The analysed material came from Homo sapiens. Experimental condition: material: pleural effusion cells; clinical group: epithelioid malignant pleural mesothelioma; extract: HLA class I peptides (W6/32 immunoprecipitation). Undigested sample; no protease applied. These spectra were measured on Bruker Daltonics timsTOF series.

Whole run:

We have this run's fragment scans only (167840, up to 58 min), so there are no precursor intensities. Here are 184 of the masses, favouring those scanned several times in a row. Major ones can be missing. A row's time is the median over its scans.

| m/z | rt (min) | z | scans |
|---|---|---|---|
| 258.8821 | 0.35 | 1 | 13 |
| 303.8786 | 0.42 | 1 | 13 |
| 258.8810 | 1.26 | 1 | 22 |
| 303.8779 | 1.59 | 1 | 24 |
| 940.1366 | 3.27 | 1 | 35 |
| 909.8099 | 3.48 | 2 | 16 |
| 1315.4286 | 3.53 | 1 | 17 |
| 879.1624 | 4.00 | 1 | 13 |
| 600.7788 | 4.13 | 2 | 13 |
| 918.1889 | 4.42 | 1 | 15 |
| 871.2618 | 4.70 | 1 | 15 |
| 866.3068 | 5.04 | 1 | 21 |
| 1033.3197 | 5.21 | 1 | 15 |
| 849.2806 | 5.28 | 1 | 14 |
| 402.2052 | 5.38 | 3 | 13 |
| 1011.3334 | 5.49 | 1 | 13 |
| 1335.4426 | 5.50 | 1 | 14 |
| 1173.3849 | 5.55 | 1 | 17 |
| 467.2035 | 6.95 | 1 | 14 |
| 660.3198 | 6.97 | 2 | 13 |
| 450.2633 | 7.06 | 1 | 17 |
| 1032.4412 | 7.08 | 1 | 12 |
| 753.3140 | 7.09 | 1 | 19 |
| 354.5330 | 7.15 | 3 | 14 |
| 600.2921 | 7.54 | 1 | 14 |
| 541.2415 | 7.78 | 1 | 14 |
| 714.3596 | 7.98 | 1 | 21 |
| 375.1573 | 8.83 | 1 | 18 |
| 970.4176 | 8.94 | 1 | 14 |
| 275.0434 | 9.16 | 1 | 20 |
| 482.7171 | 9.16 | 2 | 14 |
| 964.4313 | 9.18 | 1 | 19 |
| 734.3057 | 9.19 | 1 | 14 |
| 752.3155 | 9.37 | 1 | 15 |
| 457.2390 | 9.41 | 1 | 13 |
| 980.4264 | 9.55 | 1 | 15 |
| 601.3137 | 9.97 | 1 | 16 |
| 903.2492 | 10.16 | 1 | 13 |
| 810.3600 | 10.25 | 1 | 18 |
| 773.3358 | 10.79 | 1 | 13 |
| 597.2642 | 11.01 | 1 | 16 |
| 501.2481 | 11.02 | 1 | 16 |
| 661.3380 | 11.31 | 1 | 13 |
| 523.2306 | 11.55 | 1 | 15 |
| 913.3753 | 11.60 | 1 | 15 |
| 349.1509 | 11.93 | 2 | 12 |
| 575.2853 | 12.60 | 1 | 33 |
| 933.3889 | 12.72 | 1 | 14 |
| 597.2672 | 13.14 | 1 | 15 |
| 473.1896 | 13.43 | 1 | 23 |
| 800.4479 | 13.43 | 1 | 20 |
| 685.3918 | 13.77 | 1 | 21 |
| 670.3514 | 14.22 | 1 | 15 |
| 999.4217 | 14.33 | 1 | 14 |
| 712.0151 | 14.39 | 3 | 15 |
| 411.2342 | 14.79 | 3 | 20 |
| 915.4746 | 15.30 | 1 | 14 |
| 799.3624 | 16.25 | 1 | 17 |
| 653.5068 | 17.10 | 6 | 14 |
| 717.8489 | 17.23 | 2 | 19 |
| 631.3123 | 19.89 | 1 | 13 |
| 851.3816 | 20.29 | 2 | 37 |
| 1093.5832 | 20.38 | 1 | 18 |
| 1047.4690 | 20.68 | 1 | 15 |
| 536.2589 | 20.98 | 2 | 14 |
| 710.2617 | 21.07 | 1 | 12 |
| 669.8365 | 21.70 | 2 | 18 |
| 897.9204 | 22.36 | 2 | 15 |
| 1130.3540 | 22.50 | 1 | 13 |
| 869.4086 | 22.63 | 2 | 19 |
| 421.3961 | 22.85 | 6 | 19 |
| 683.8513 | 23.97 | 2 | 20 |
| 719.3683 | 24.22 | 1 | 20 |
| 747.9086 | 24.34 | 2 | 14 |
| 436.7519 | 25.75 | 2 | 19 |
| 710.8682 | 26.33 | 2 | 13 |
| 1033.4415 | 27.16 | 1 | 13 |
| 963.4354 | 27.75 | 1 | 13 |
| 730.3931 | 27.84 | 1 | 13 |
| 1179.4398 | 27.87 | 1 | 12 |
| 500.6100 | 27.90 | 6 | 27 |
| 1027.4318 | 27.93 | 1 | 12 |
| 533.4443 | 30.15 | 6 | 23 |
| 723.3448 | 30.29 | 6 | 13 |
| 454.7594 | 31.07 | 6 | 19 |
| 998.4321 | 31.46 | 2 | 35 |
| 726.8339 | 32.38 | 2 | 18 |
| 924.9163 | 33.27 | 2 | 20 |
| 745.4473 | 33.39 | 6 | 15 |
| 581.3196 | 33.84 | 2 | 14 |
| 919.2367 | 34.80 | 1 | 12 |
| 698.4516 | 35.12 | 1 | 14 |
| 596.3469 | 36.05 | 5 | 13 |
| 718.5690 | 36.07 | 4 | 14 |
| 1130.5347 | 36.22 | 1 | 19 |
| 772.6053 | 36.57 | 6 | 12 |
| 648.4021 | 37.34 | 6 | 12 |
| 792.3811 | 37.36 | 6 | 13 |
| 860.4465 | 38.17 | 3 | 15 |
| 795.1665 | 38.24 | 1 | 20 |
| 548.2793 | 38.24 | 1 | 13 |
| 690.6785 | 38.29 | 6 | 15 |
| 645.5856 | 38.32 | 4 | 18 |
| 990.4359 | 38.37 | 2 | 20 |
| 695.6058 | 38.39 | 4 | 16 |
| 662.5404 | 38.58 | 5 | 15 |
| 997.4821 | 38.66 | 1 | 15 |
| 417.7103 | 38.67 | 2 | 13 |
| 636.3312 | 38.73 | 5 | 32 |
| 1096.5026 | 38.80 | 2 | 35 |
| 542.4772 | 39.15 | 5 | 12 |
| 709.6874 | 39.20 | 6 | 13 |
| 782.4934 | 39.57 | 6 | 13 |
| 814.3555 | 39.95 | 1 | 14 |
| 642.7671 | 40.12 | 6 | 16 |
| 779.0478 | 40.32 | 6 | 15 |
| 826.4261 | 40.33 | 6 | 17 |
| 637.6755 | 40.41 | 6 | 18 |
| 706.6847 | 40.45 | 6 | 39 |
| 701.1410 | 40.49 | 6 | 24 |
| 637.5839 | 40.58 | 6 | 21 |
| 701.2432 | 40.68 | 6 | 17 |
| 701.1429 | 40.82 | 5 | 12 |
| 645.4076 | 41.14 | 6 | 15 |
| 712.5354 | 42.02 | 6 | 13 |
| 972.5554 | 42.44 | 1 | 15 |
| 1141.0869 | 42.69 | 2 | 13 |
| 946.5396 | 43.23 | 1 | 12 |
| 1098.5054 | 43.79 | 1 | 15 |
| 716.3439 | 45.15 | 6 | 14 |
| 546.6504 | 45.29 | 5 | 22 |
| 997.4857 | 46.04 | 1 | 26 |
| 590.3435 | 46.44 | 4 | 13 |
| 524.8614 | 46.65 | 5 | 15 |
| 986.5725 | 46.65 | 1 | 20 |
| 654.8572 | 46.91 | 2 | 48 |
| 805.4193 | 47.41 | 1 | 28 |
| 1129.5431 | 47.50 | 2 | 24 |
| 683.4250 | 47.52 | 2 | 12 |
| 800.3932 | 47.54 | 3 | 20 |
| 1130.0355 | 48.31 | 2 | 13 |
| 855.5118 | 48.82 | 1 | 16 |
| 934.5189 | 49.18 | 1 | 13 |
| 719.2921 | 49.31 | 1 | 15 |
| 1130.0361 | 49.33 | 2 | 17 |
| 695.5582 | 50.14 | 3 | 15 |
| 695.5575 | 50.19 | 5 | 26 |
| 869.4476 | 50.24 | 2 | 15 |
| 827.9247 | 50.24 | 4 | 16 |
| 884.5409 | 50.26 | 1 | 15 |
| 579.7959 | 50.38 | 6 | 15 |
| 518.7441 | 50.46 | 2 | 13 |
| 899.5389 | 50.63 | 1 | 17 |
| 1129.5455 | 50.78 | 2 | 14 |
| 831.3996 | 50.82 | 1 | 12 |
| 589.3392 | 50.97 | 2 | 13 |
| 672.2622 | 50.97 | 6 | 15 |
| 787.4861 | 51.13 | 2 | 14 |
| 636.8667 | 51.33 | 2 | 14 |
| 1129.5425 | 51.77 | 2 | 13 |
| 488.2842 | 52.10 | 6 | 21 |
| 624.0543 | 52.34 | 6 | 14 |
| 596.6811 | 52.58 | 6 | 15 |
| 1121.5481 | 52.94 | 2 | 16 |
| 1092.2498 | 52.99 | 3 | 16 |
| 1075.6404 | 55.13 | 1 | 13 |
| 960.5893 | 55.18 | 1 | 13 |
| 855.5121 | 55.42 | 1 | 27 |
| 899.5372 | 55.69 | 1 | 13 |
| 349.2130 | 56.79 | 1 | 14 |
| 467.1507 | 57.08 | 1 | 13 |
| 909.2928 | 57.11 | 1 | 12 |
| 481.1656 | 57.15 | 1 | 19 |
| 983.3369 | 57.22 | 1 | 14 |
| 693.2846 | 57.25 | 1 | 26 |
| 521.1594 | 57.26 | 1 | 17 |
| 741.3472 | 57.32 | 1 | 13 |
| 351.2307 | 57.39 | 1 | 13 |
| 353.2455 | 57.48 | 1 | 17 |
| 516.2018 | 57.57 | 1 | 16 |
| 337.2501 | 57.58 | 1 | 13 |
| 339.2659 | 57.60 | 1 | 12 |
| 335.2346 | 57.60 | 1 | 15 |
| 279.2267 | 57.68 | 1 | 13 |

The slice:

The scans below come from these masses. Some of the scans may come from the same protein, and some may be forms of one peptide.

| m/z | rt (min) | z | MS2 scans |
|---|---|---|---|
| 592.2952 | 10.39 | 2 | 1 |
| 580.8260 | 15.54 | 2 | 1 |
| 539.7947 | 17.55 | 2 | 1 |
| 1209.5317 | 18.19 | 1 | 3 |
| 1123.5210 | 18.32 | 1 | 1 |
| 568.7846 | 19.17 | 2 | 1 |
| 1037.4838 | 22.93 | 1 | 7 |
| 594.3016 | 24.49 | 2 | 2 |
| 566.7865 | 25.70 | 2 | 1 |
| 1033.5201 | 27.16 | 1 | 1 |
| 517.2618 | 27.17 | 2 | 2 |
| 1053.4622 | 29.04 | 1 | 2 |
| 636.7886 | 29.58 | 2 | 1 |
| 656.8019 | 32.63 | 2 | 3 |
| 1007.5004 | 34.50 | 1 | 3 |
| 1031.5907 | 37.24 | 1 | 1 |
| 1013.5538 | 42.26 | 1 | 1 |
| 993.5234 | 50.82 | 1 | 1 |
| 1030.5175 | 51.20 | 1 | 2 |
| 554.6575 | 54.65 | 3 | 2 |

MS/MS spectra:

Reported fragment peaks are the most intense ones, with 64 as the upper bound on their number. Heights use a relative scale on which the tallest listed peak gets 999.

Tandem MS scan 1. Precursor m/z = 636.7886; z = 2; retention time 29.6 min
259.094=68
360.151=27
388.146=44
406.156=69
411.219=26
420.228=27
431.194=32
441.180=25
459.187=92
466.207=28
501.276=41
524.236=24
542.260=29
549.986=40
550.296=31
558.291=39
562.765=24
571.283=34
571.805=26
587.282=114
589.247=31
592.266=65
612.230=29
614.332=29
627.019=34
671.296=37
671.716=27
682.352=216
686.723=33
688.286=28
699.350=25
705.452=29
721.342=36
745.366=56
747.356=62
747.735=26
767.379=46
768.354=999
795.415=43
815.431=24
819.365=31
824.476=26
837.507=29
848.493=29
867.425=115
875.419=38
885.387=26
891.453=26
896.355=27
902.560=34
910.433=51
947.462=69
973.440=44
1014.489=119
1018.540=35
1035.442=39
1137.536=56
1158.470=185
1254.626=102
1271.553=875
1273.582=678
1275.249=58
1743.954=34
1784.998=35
Peak identities: 411.219 is y3 +TKY | 542.260 is y4 +M | 671.296 is y5 +E | 768.354 is y6 +P | 867.425 is y7 +V | 1014.489 is y8 +F | 259.094 is b2 +EE | 406.156 is b3 +F | 524.236 is y4-H2O | 388.146 is b3-H2O | 459.187 is internal PEMT | 587.282 is internal PEMTK
Match: EEFVPEMTKY (confidence 99%)
Protein: Dedicator of cytokinesis protein 11 (DOCK11, Q5JSL3)

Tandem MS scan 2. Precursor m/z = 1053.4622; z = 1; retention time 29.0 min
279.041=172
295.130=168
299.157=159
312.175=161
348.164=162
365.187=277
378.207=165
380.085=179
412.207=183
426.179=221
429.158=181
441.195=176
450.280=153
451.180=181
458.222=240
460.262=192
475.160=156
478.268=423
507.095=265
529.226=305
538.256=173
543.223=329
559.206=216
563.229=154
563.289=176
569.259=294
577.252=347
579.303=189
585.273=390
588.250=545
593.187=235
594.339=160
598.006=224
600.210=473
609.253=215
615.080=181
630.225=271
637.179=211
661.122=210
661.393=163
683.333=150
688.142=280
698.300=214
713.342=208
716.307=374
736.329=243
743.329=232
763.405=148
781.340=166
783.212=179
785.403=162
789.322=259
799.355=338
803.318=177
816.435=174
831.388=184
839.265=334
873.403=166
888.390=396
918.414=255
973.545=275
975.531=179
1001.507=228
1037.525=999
Peak identities: 579.303 is y5 | 475.160 is b4 | 588.250 is b5 +L | 716.307 is b6 +Q | 888.390 is b8 +TA | 698.300 is b6-H2O | 799.355 is b7-H2O
Match: EEESLQTAF (confidence 90%)
Protein: Oxidative stress-responsive serine-rich protein 1 (OSER1, Q9NX31)

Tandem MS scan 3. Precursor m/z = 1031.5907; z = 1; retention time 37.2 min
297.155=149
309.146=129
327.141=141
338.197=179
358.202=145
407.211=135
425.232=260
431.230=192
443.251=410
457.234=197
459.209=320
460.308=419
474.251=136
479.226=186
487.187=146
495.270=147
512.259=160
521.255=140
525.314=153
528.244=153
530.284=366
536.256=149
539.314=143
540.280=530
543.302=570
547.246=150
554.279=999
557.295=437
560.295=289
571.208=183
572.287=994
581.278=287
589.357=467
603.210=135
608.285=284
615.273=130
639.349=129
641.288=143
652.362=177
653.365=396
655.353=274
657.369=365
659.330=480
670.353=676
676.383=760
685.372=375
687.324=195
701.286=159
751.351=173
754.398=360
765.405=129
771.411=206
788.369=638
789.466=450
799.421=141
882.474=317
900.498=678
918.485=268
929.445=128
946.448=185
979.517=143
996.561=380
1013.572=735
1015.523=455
Peak identities: 460.308 is y4 | 589.357 is y5 +E | 676.383 is y6 +S | 789.466 is y7 +I | 443.251 is b4 | 572.287 is b5 +E | 685.372 is b6 +I | 900.498 is b8 +SK | 425.232 is b4-H2O | 554.279 is b5-H2O | 754.398 is b7-H2O | 657.369 is a6 | 1013.572 is p-H2O
Match: EIISEISKL (confidence 99%)
Protein: Dedicator of cytokinesis protein 11 (DOCK11, Q5JSL3)

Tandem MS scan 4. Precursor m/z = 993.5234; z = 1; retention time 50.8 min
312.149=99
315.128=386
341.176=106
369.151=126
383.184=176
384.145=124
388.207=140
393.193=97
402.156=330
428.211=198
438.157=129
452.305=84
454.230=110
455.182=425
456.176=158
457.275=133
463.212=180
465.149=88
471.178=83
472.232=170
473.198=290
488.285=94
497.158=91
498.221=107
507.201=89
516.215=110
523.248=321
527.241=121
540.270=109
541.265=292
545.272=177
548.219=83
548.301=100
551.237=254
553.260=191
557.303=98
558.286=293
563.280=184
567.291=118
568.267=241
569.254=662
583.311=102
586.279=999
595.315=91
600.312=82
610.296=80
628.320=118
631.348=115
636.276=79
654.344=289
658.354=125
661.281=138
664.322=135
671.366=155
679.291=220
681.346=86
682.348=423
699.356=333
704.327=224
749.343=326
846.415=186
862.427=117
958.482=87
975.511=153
Peak identities: 315.128 is b3 +NEA | 402.156 is b4 +S | 473.198 is b5 +A | 586.279 is b6 +L | 699.356 is b7 +L | 862.427 is b8 +Y | 384.145 is b4-H2O | 455.182 is b5-H2O | 456.176 is b5-NH3 | 568.267 is b6-H2O | 569.254 is b6-NH3 | 681.346 is b7-H2O | 682.348 is b7-NH3 | 558.286 is a6 | 671.366 is a7 | 975.511 is p-H2O
Match: NEASALLYL (confidence 95%)
Protein: Dedicator of cytokinesis protein 11 (DOCK11, Q5JSL3)

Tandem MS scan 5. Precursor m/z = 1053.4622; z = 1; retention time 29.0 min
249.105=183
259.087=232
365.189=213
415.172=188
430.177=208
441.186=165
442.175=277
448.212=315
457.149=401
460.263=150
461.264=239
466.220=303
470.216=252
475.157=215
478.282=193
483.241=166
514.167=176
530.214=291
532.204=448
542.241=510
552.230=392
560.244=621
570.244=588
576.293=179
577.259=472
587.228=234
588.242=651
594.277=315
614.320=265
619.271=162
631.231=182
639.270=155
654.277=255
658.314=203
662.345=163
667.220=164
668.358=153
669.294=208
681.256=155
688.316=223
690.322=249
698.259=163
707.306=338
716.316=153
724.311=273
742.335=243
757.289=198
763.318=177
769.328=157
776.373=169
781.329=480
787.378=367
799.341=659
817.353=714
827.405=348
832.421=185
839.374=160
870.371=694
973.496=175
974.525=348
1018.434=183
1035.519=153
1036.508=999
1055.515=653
Peak identities: 466.220 is y4 | 259.087 is b2 +EE | 475.157 is b4 +ES | 588.242 is b5 +L | 817.353 is b7 +QT | 448.212 is y4-H2O | 457.149 is b4-H2O | 799.341 is b7-H2O | 870.371 is b8-H2O | 560.244 is a5
Match: EEESLQTAF (confidence 99%)
Protein: Oxidative stress-responsive serine-rich protein 1 (OSER1, Q9NX31)

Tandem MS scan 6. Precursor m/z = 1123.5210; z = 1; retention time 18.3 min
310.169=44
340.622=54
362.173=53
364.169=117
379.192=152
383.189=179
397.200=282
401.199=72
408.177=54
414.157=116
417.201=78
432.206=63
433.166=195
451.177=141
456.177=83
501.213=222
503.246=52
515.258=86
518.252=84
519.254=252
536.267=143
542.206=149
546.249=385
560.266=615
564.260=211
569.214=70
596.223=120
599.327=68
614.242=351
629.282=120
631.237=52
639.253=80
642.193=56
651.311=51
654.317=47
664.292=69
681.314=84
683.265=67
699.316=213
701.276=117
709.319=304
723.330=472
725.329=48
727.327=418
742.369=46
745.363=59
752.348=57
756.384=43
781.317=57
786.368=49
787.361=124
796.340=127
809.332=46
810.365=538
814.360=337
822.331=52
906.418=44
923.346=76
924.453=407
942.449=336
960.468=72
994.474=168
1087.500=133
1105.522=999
Peak identities: 310.169 is y2 +KY | 397.200 is y3 +S | 560.266 is y4 +Y | 723.330 is y5 +Y | 810.365 is y6 +S | 994.474 is y8 +AI | 401.199 is b4 | 564.260 is b5 +Y | 727.327 is b6 +Y | 814.360 is b7 +S | 942.449 is b8 +K | 379.192 is y3-H2O | 906.418 is y7-NH3 | 383.189 is b4-H2O | 546.249 is b5-H2O | 709.319 is b6-H2O | 796.340 is b7-H2O | 924.453 is b8-H2O | 536.267 is a5 | 786.368 is a7 | 1105.522 is p-H2O | 414.157 is internal SYY
Match: EAISYYSKY (confidence 99%)
Protein: Trafficking protein particle complex subunit 9 (TRAPPC9, Q96Q05)

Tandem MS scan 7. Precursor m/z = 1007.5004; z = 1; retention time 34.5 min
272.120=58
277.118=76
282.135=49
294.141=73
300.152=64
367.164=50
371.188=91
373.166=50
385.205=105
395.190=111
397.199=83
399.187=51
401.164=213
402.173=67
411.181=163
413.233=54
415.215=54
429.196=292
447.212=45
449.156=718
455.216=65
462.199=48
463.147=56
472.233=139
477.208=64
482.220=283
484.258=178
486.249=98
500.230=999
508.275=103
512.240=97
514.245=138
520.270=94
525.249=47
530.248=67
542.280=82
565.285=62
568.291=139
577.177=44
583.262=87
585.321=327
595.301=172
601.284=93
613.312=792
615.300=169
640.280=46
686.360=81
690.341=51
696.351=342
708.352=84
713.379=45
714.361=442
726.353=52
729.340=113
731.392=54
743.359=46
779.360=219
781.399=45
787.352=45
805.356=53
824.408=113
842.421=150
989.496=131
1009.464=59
Peak identities: 294.141 is y2 +QF | 395.190 is y3 +T | 508.275 is y4 +I | 708.352 is y6 +EA | 300.152 is b3 +EVA | 429.196 is b4 +E | 500.230 is b5 +A | 613.312 is b6 +I | 714.361 is b7 +T | 842.421 is b8 +Q | 690.341 is y6-H2O | 411.181 is b4-H2O | 482.220 is b5-H2O | 595.301 is b6-H2O | 696.351 is b7-H2O | 824.408 is b8-H2O | 472.233 is a5 | 585.321 is a6 | 686.360 is a7 | 989.496 is p-H2O | 272.120 is internal AEA | 371.188 is internal VAEA | 385.205 is internal AEAI | 415.215 is internal EAIT
Match: EVAEAITQF (confidence 99%)
Protein: Protein phosphatase 1H (PPM1H, Q9ULR3)

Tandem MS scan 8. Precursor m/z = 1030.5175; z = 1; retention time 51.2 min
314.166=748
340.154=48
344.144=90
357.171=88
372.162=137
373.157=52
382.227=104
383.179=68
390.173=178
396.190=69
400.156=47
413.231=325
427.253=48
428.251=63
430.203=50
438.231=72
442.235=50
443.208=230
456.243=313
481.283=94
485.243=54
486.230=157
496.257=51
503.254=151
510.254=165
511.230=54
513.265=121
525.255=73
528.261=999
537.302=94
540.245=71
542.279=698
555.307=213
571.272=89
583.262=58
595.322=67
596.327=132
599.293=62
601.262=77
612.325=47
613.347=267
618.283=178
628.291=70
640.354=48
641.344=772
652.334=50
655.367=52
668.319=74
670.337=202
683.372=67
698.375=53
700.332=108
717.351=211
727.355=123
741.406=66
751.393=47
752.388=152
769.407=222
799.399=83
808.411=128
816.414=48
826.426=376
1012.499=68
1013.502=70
Peak identities: 390.173 is y3 +QGW | 503.254 is y4 +L | 618.283 is y5 +D | 717.351 is y6 +V | 816.414 is y7 +V | 314.166 is b3 +DVV | 413.231 is b4 +V | 528.261 is b5 +D | 641.344 is b6 +L | 769.407 is b7 +Q | 826.426 is b8 +G | 372.162 is y3-H2O | 485.243 is y4-H2O | 486.230 is y4-NH3 | 601.262 is y5-NH3 | 700.332 is y6-NH3 | 799.399 is y7-NH3 | 510.254 is b5-H2O | 751.393 is b7-H2O | 752.388 is b7-NH3 | 808.411 is b8-H2O | 613.347 is a6 | 741.406 is a7 | 1012.499 is p-H2O | 1013.502 is p-NH3 | 357.171 is internal DLQ | 427.253 is internal VVDL | 456.243 is internal VDLQ
Match: DVVVDLQGW (confidence 99%)
Protein: Alpha-protein kinase 1 (ALPK1, Q96QP1)

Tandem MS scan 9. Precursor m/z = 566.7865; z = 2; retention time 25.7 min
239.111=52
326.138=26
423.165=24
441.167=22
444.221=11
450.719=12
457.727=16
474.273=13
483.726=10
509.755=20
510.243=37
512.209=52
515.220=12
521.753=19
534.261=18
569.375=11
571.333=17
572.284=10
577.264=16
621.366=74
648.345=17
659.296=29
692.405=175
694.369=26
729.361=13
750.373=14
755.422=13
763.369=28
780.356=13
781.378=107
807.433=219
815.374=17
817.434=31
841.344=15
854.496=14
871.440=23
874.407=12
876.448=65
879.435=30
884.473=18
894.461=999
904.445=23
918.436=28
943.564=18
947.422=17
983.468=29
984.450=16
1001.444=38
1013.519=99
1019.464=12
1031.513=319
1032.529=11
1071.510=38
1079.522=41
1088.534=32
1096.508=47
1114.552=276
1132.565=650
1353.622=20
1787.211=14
Peak identities: 621.366 is y5 | 692.405 is y6 +A | 807.433 is y7 +D | 894.461 is y8 +S | 1031.513 is y9 +H | 239.111 is b2 +TH | 326.138 is b3 +S | 441.167 is b4 +D | 512.209 is b5 +A | 659.296 is b6 +F | 815.374 is b7 +R | 457.727 is b8++ +V | 1001.444 is b9 +S | 876.448 is y8-H2O | 1013.519 is y9-H2O | 423.165 is b4-H2O | 983.468 is b9-H2O | 984.450 is b9-NH3 | 1132.565 is p | 474.273 is internal AFRV | 1032.529 is y9 iso1
Match: THSDAFRVSL (confidence 99%)
Protein: Alpha-protein kinase 1 (ALPK1, Q96QP1)

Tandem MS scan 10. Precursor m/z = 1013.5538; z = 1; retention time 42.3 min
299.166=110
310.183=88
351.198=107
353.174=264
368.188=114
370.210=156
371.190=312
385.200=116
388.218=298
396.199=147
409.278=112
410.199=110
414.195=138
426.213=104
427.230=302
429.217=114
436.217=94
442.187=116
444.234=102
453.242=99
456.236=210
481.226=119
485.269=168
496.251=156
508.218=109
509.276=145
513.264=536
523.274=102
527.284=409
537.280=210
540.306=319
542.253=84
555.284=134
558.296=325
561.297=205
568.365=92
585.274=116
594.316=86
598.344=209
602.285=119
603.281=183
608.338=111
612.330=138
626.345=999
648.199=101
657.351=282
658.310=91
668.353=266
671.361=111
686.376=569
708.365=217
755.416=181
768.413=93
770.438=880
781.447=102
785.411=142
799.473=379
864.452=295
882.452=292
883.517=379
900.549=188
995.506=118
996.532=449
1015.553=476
Peak identities: 388.218 is y3 +QQL | 686.376 is y7 | 799.473 is y8 +I | 385.200 is b4 | 456.236 is b5 +A | 513.264 is b6 +G | 626.345 is b7 +L | 882.452 is b9 +QQ | 370.210 is y3-H2O | 612.330 is y6-NH3 | 608.338 is b7-H2O | 864.452 is b9-H2O | 485.269 is a6 | 598.344 is a7 | 995.506 is p-H2O | 996.532 is p-NH3 | 299.166 is internal GLQ | 427.230 is internal GLQQ
Match: DVIGAGLQQL (confidence 99%)
Protein: Alpha-protein kinase 1 (ALPK1, Q96QP1)

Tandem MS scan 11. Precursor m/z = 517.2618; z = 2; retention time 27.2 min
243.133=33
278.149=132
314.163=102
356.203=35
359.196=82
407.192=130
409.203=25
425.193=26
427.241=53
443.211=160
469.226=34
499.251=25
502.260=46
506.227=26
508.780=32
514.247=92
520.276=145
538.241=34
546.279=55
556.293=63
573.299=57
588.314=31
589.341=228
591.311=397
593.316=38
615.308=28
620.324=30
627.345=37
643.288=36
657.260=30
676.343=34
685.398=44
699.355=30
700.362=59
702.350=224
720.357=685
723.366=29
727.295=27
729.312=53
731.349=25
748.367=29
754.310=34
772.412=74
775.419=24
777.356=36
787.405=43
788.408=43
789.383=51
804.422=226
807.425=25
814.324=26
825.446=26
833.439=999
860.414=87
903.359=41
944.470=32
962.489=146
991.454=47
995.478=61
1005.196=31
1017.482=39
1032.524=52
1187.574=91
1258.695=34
Peak identities: 278.149 is y2 +KM | 407.192 is y3 +E | 520.276 is y4 +L | 591.311 is y5 +A | 720.357 is y6 +E | 833.439 is y7 +I | 962.489 is y8 +E | 314.163 is b3 +AEI | 443.211 is b4 +E | 514.247 is b5 +A | 502.260 is y4-H2O | 573.299 is y5-H2O | 702.350 is y6-H2O | 944.470 is y8-H2O | 425.193 is b4-H2O | 243.133 is internal EI
Match: AEIEALEKM (confidence 99%)
Protein: Serine/threonine-protein kinase RIO3 (RIOK3, O14730)

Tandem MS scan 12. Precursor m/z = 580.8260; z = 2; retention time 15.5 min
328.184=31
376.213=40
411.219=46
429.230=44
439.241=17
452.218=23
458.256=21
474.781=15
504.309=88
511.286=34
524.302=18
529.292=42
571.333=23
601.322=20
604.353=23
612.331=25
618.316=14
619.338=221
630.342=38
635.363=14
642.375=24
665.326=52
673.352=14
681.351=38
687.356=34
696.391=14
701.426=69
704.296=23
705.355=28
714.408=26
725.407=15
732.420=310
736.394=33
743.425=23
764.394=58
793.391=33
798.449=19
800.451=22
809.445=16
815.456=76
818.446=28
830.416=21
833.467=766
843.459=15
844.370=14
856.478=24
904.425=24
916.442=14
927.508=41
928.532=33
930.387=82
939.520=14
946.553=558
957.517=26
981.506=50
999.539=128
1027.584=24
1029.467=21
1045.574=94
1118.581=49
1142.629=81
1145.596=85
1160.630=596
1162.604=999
Peak identities: 376.213 is y4 | 504.309 is y5 +K | 619.338 is y6 +D | 732.420 is y7 +I | 833.467 is y8 +T | 946.553 is y9 +I | 328.184 is b3 +DVI | 429.230 is b4 +T | 856.478 is b8 | 957.517 is b9 +T | 601.322 is y6-H2O | 714.408 is y7-H2O | 815.456 is y8-H2O | 928.532 is y9-H2O | 411.219 is b4-H2O | 524.302 is b5-H2O | 939.520 is b9-H2O | 1160.630 is p | 458.256 is internal TIDK
Match: DVITIDKATGK (confidence 99%)
Protein: RuvB-like 2 (RUVBL2, Q9Y230)

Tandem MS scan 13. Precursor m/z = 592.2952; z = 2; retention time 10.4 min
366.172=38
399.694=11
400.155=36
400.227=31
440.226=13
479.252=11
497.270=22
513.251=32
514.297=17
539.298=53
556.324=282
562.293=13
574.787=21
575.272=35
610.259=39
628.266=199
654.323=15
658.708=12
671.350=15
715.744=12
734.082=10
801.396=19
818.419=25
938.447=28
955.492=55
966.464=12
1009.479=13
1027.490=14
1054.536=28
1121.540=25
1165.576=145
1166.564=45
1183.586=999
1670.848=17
Peak identities: 556.324 is y4 | 671.350 is y5 +D | 818.419 is y6 +F | 955.492 is y7 +H | 1054.536 is y8 +V | 366.172 is b3 +EVH | 513.251 is b4 +F | 628.266 is b5 +D | 1009.479 is b8 +PRQ | 539.298 is y4-NH3 | 654.323 is y5-NH3 | 801.396 is y6-NH3 | 938.447 is y7-NH3 | 610.259 is b5-H2O | 1183.586 is p | 400.155 is internal HFD
Match: EVHFDPRQR (confidence 99%)
Protein: Ephrin type-B receptor 6 (EPHB6, O15197)

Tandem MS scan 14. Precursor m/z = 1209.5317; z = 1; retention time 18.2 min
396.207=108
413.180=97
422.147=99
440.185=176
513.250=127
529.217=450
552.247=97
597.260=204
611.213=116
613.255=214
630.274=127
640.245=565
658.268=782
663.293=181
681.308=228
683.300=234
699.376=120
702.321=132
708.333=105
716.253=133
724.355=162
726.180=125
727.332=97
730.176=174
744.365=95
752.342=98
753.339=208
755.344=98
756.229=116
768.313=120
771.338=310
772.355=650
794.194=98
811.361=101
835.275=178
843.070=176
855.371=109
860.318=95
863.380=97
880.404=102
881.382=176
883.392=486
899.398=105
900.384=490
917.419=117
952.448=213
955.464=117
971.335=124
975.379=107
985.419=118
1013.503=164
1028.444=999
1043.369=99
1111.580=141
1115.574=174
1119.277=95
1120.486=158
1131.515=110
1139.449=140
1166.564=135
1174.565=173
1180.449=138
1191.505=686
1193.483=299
Peak identities: 552.247 is y4 | 681.308 is y5 +E | 752.342 is y6 +A | 880.404 is y7 +Q | 529.217 is b5 | 658.268 is b6 +E | 771.338 is b7 +I | 900.384 is b8 +E | 1028.444 is b9 +Q | 663.293 is y5-H2O | 863.380 is y7-NH3 | 640.245 is b6-H2O | 753.339 is b7-H2O | 883.392 is b8-NH3 | 630.274 is a6 | 1191.505 is p-H2O
Match: EEAQAEIEQY (confidence 90%)
Protein: V-type proton ATPase subunit G 1 (ATP6V1G1, O75348)

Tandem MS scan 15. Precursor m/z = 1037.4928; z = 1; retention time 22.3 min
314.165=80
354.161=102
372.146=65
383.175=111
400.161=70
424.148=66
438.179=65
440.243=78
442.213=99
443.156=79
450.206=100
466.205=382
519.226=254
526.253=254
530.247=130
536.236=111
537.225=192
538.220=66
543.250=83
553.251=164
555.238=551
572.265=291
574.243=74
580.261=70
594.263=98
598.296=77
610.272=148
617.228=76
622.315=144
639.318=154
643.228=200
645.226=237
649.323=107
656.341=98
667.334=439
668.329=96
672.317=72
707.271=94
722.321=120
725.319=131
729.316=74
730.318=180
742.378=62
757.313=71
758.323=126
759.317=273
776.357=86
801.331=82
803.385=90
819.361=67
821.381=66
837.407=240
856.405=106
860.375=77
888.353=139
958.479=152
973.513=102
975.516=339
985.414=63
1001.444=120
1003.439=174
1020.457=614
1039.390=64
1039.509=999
Peak identities: 553.251 is y5 | 610.272 is y6 +G | 837.407 is y8 +LN | 314.165 is b3 +AEL | 572.265 is b6 +NGS | 742.378 is b8 +IG | 856.405 is b9 +N | 536.236 is y5-NH3 | 707.271 is y7-NH3 | 819.361 is y8-H2O | 555.238 is b6-NH3 | 667.334 is b7-H2O | 668.329 is b7-NH3 | 725.319 is b8-NH3 | 1020.457 is p-NH3
Match: AELNGSIGNY (confidence 99%)
Protein: Golgin subfamily B member 1 (GOLGB1, Q14789)

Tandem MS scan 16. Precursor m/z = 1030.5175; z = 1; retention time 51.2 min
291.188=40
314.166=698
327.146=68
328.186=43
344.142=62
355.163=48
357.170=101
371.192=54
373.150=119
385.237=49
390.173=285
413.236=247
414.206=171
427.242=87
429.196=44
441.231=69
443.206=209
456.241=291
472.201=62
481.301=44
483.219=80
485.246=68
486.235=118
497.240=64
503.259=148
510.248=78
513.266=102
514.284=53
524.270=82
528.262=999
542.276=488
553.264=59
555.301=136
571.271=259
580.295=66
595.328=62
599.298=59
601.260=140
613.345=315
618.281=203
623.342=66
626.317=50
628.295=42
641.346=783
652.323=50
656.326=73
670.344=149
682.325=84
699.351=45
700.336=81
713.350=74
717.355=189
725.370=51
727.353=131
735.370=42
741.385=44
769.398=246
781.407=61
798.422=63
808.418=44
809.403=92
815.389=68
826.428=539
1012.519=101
Same precursor as scan 8 and at about the same time. The peaks in common include that scan's b5, b6, b7, b8, y3, y4, y5 and y6.
Peak identities: 390.173 is y3 +QGW | 503.259 is y4 +L | 618.281 is y5 +D | 717.355 is y6 +V | 314.166 is b3 +DVV | 413.236 is b4 +V | 528.262 is b5 +D | 641.346 is b6 +L | 769.398 is b7 +Q | 826.428 is b8 +G | 485.246 is y4-H2O | 486.235 is y4-NH3 | 601.260 is y5-NH3 | 699.351 is y6-H2O | 700.336 is y6-NH3 | 798.422 is y7-H2O | 510.248 is b5-H2O | 623.342 is b6-H2O | 808.418 is b8-H2O | 809.403 is b8-NH3 | 385.237 is a4 | 613.345 is a6 | 1012.519 is p-H2O | 328.186 is internal VDL | 357.170 is internal DLQ | 456.241 is internal VDLQ
Match: DVVVDLQGW (confidence 99%)
Protein: Alpha-protein kinase 1 (ALPK1, Q96QP1)

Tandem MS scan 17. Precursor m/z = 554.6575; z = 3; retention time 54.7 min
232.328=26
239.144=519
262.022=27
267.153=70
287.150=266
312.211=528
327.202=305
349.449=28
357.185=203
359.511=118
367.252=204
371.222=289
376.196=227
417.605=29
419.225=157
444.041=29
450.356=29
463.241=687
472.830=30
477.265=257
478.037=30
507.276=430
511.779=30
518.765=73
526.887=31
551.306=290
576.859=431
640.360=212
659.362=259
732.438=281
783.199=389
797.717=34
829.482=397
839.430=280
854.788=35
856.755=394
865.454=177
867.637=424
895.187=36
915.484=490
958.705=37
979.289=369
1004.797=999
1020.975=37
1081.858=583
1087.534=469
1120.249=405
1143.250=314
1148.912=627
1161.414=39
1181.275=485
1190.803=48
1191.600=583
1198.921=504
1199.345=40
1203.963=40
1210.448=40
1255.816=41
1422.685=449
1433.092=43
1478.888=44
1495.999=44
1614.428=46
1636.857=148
Peak identities: no ion series assigned
Match: no reliable match

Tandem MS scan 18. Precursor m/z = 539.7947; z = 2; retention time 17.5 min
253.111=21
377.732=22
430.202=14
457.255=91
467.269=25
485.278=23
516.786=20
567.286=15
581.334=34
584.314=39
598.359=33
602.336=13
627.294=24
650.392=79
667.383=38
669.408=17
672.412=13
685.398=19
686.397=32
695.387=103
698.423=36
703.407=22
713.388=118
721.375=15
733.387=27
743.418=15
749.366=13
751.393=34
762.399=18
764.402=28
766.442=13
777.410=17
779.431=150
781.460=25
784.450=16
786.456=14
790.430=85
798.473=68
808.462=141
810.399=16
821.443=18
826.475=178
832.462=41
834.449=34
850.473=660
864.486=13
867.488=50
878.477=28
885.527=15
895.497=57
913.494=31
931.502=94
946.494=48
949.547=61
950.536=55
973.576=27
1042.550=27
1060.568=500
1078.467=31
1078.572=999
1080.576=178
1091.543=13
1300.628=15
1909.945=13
Peak identities: 253.111 is y2 +SF | 650.392 is y5 +RKL | 779.431 is y6 +E | 850.473 is y7 +A | 949.547 is y8 +V | 713.388 is b6 | 826.475 is b7 +L | 913.494 is b8 +S | 457.255 is b8++ | 762.399 is y6-NH3 | 832.462 is y7-H2O | 567.286 is b5-H2O | 695.387 is b6-H2O | 808.462 is b7-H2O | 895.497 is b8-H2O | 685.398 is a6 | 798.473 is a7 | 1078.572 is p | 485.278 is internal AERK | 950.536 is y8 iso1
Match: EVAERKLSF (confidence 99%)
Protein: Golgin subfamily B member 1 (GOLGB1, Q14789)

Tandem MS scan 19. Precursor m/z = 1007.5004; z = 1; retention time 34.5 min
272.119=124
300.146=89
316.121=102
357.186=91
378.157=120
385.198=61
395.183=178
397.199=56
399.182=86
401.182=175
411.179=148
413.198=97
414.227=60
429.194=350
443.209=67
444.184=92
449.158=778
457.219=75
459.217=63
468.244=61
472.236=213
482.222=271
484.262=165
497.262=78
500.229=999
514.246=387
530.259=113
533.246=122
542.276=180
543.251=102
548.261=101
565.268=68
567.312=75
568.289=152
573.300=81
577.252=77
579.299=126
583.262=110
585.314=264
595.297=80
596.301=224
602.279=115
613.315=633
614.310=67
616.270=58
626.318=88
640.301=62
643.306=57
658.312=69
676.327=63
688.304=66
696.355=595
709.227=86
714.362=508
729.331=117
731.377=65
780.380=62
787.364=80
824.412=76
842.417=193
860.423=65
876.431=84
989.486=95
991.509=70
Same precursor as scan 7 and at about the same time. The peaks in common include scan 7's b3, b4, b5, b6, b7, b8 and y3.
Peak identities: 395.183 is y3 +TQF | 579.299 is y5 +AI | 300.146 is b3 +EVA | 429.194 is b4 +E | 500.229 is b5 +A | 613.315 is b6 +I | 714.362 is b7 +T | 842.417 is b8 +Q | 860.423 is y8-H2O | 411.179 is b4-H2O | 482.222 is b5-H2O | 595.297 is b6-H2O | 696.355 is b7-H2O | 824.412 is b8-H2O | 472.236 is a5 | 585.314 is a6 | 989.486 is p-H2O | 272.119 is internal AEA | 385.198 is internal AEAI | 414.227 is internal AITQ | 614.310 is b6 iso1
Match: EVAEAITQF (confidence 99%)
Protein: Protein phosphatase 1H (PPM1H, Q9ULR3)

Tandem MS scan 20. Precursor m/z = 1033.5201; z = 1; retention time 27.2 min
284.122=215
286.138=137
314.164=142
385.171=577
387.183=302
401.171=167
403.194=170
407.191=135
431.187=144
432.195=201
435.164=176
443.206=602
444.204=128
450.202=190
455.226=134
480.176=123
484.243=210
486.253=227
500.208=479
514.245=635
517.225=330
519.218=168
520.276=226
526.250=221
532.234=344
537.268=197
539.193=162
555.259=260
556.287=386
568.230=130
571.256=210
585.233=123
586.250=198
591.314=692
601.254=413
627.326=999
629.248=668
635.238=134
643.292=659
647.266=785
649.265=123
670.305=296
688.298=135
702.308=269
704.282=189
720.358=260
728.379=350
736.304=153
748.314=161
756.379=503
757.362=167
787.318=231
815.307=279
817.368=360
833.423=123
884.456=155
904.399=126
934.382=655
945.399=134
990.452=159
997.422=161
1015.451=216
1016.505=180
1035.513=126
The same neutral mass as scan 11, in a different charge state and at about the same time. Shared peaks include that scan's b3, b4, b5, y3, y4, y5, y6 and y7.
Peak identities: 407.191 is y3 +EKM | 520.276 is y4 +L | 591.314 is y5 +A | 720.358 is y6 +E | 833.423 is y7 +I | 314.164 is b3 +AEI | 443.206 is b4 +E | 514.245 is b5 +A | 627.326 is b6 +L | 756.379 is b7 +E | 884.456 is b8 +K | 486.253 is a5 | 728.379 is a7 | 1016.505 is p-NH3 | 444.204 is b4 iso1
Match: AEIEALEKM (confidence 99%)
Protein: Serine/threonine-protein kinase RIO3 (RIOK3, O14730)

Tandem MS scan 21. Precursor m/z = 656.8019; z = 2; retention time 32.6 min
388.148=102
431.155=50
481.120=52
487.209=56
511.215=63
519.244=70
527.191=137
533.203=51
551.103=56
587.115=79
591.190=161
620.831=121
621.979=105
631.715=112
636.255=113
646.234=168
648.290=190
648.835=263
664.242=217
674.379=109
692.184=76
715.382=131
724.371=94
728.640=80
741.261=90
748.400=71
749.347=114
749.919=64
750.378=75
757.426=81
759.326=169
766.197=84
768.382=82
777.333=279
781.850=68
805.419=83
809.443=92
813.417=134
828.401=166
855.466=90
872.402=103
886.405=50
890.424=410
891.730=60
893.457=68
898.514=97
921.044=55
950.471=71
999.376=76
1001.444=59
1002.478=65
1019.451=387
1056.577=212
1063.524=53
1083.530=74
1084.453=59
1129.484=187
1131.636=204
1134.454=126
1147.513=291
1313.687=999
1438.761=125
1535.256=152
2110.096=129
Peak identities: 527.191 is b4 | 664.242 is b5 +H | 777.333 is b6 +L | 890.424 is b7 +L | 1019.451 is b8 +E | 1147.513 is b9 +Q | 519.244 is y4-NH3 | 768.382 is y6-H2O | 646.234 is b5-H2O | 759.326 is b6-H2O | 872.402 is b7-H2O | 1001.444 is b8-H2O | 1129.484 is b9-H2O | 636.255 is a5 | 749.347 is a6 | 648.290 is p-NH3++
Match: EEMHHLLEQF (confidence 99%)
Protein: Golgin subfamily B member 1 (GOLGB1, Q14789)

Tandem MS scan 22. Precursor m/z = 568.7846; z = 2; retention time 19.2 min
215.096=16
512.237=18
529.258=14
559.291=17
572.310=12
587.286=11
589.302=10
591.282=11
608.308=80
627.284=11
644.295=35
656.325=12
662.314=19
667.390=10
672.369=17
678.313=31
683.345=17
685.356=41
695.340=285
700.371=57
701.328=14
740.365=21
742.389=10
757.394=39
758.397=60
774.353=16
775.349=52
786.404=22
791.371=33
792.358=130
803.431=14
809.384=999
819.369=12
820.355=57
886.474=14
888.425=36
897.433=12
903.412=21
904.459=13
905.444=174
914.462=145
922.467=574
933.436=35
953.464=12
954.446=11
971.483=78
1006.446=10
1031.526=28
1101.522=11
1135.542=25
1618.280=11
Peak identities: 608.308 is y5 | 695.340 is y6 +S | 809.384 is y7 +N | 922.467 is y8 +I | 529.258 is b5 | 685.356 is b6 +R | 786.404 is b7 +T | 914.462 is b8 +Q | 971.483 is b9 +G | 591.282 is y5-NH3 | 678.313 is y6-NH3 | 791.371 is y7-H2O | 792.358 is y7-NH3 | 904.459 is y8-H2O | 905.444 is y8-NH3 | 897.433 is b8-NH3 | 953.464 is b9-H2O | 886.474 is a8
Match: DVINSRTQGF (confidence 99%)
Protein: RuvB-like 2 (RUVBL2, Q9Y230)

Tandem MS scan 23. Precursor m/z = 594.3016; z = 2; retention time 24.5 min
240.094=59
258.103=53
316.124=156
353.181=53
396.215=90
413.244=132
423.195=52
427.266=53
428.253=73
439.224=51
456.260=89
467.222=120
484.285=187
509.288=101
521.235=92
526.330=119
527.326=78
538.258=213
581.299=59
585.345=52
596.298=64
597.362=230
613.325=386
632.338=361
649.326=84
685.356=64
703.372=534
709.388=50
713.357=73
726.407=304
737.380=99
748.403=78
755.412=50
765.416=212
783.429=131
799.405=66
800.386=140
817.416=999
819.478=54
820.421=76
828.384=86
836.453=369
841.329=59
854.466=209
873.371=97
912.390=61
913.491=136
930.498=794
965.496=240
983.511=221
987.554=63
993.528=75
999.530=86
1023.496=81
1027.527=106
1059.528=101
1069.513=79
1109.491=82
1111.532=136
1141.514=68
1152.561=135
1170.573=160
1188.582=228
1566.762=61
Peak identities: 632.338 is y5 | 703.372 is y6 +A | 817.416 is y7 +N | 930.498 is y8 +I | 258.103 is b2 +EQ | 783.429 is b7 | 854.466 is b8 +A | 983.511 is b9 +E | 316.124 is y2-H2O | 685.356 is y6-H2O | 799.405 is y7-H2O | 800.386 is y7-NH3 | 240.094 is b2-H2O | 353.181 is b3-H2O | 467.222 is b4-H2O | 538.258 is b5-H2O | 765.416 is b7-H2O | 836.453 is b8-H2O | 965.496 is b9-H2O | 413.244 is internal NAKV | 427.266 is internal INAK | 428.253 is internal KVAE
Match: EQINAKVAEW (confidence 99%)
Protein: RuvB-like 2 (RUVBL2, Q9Y230)

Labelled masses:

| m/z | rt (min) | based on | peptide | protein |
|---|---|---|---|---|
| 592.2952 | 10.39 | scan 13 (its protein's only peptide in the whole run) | EVHFDPRQR | EPHB6 (rests on one peptide) |
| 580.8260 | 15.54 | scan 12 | DVITIDKATGK | RUVBL2 |
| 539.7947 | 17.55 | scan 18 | EVAERKLSF | GOLGB1 |
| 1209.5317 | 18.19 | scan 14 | EEAQAEIEQY | ATP6V1G1 |
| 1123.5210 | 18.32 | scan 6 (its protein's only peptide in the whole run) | EAISYYSKY | TRAPPC9 (rests on one peptide) |
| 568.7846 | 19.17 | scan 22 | DVINSRTQGF | RUVBL2 |
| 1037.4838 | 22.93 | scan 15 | AELNGSIGNY | GOLGB1 |
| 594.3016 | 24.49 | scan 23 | EQINAKVAEW | RUVBL2 |
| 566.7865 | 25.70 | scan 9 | THSDAFRVSL | ALPK1 |
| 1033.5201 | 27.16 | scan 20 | AEIEALEKM | RIOK3 |
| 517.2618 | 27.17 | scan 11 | AEIEALEKM | RIOK3 |
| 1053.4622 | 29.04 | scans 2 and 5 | EEESLQTAF | OSER1 |
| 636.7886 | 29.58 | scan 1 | EEFVPEMTKY | DOCK11 |
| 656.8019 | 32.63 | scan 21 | EEMHHLLEQF | GOLGB1 |
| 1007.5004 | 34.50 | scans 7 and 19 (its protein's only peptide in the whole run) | EVAEAITQF | PPM1H (rests on one peptide) |
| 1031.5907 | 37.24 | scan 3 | EIISEISKL | DOCK11 |
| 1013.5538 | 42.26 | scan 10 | DVIGAGLQQL | ALPK1 |
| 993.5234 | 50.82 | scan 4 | NEASALLYL | DOCK11 |
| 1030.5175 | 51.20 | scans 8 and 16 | DVVVDLQGW | ALPK1 |
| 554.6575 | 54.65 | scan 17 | unknown | - |

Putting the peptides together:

- Scans 1, 3 and 4: 3 peptides of Dedicator of cytokinesis protein 11 (DOCK11, Q5JSL3). These scans cover residues 623-632, 1499-1507 and 1713-1721 of its 2073 residues.
- Scans 8, 9, 10 and 16: 3 peptides of Alpha-protein kinase 1 (ALPK1, Q96QP1). These scans cover residues 82-91, 540-549 and 1173-1181 of its 1244 residues.
- Scans 12, 22 and 23: 3 peptides of RuvB-like 2 (RUVBL2, Q9Y230). These scans cover residues 191-201, 248-257 and 274-283 of its 463 residues.
- Scans 15, 18 and 21: 3 peptides of Golgin subfamily B member 1 (GOLGB1, Q14789). These scans cover residues 327-335, 340-349 and 1931-1940 of its 3259 residues.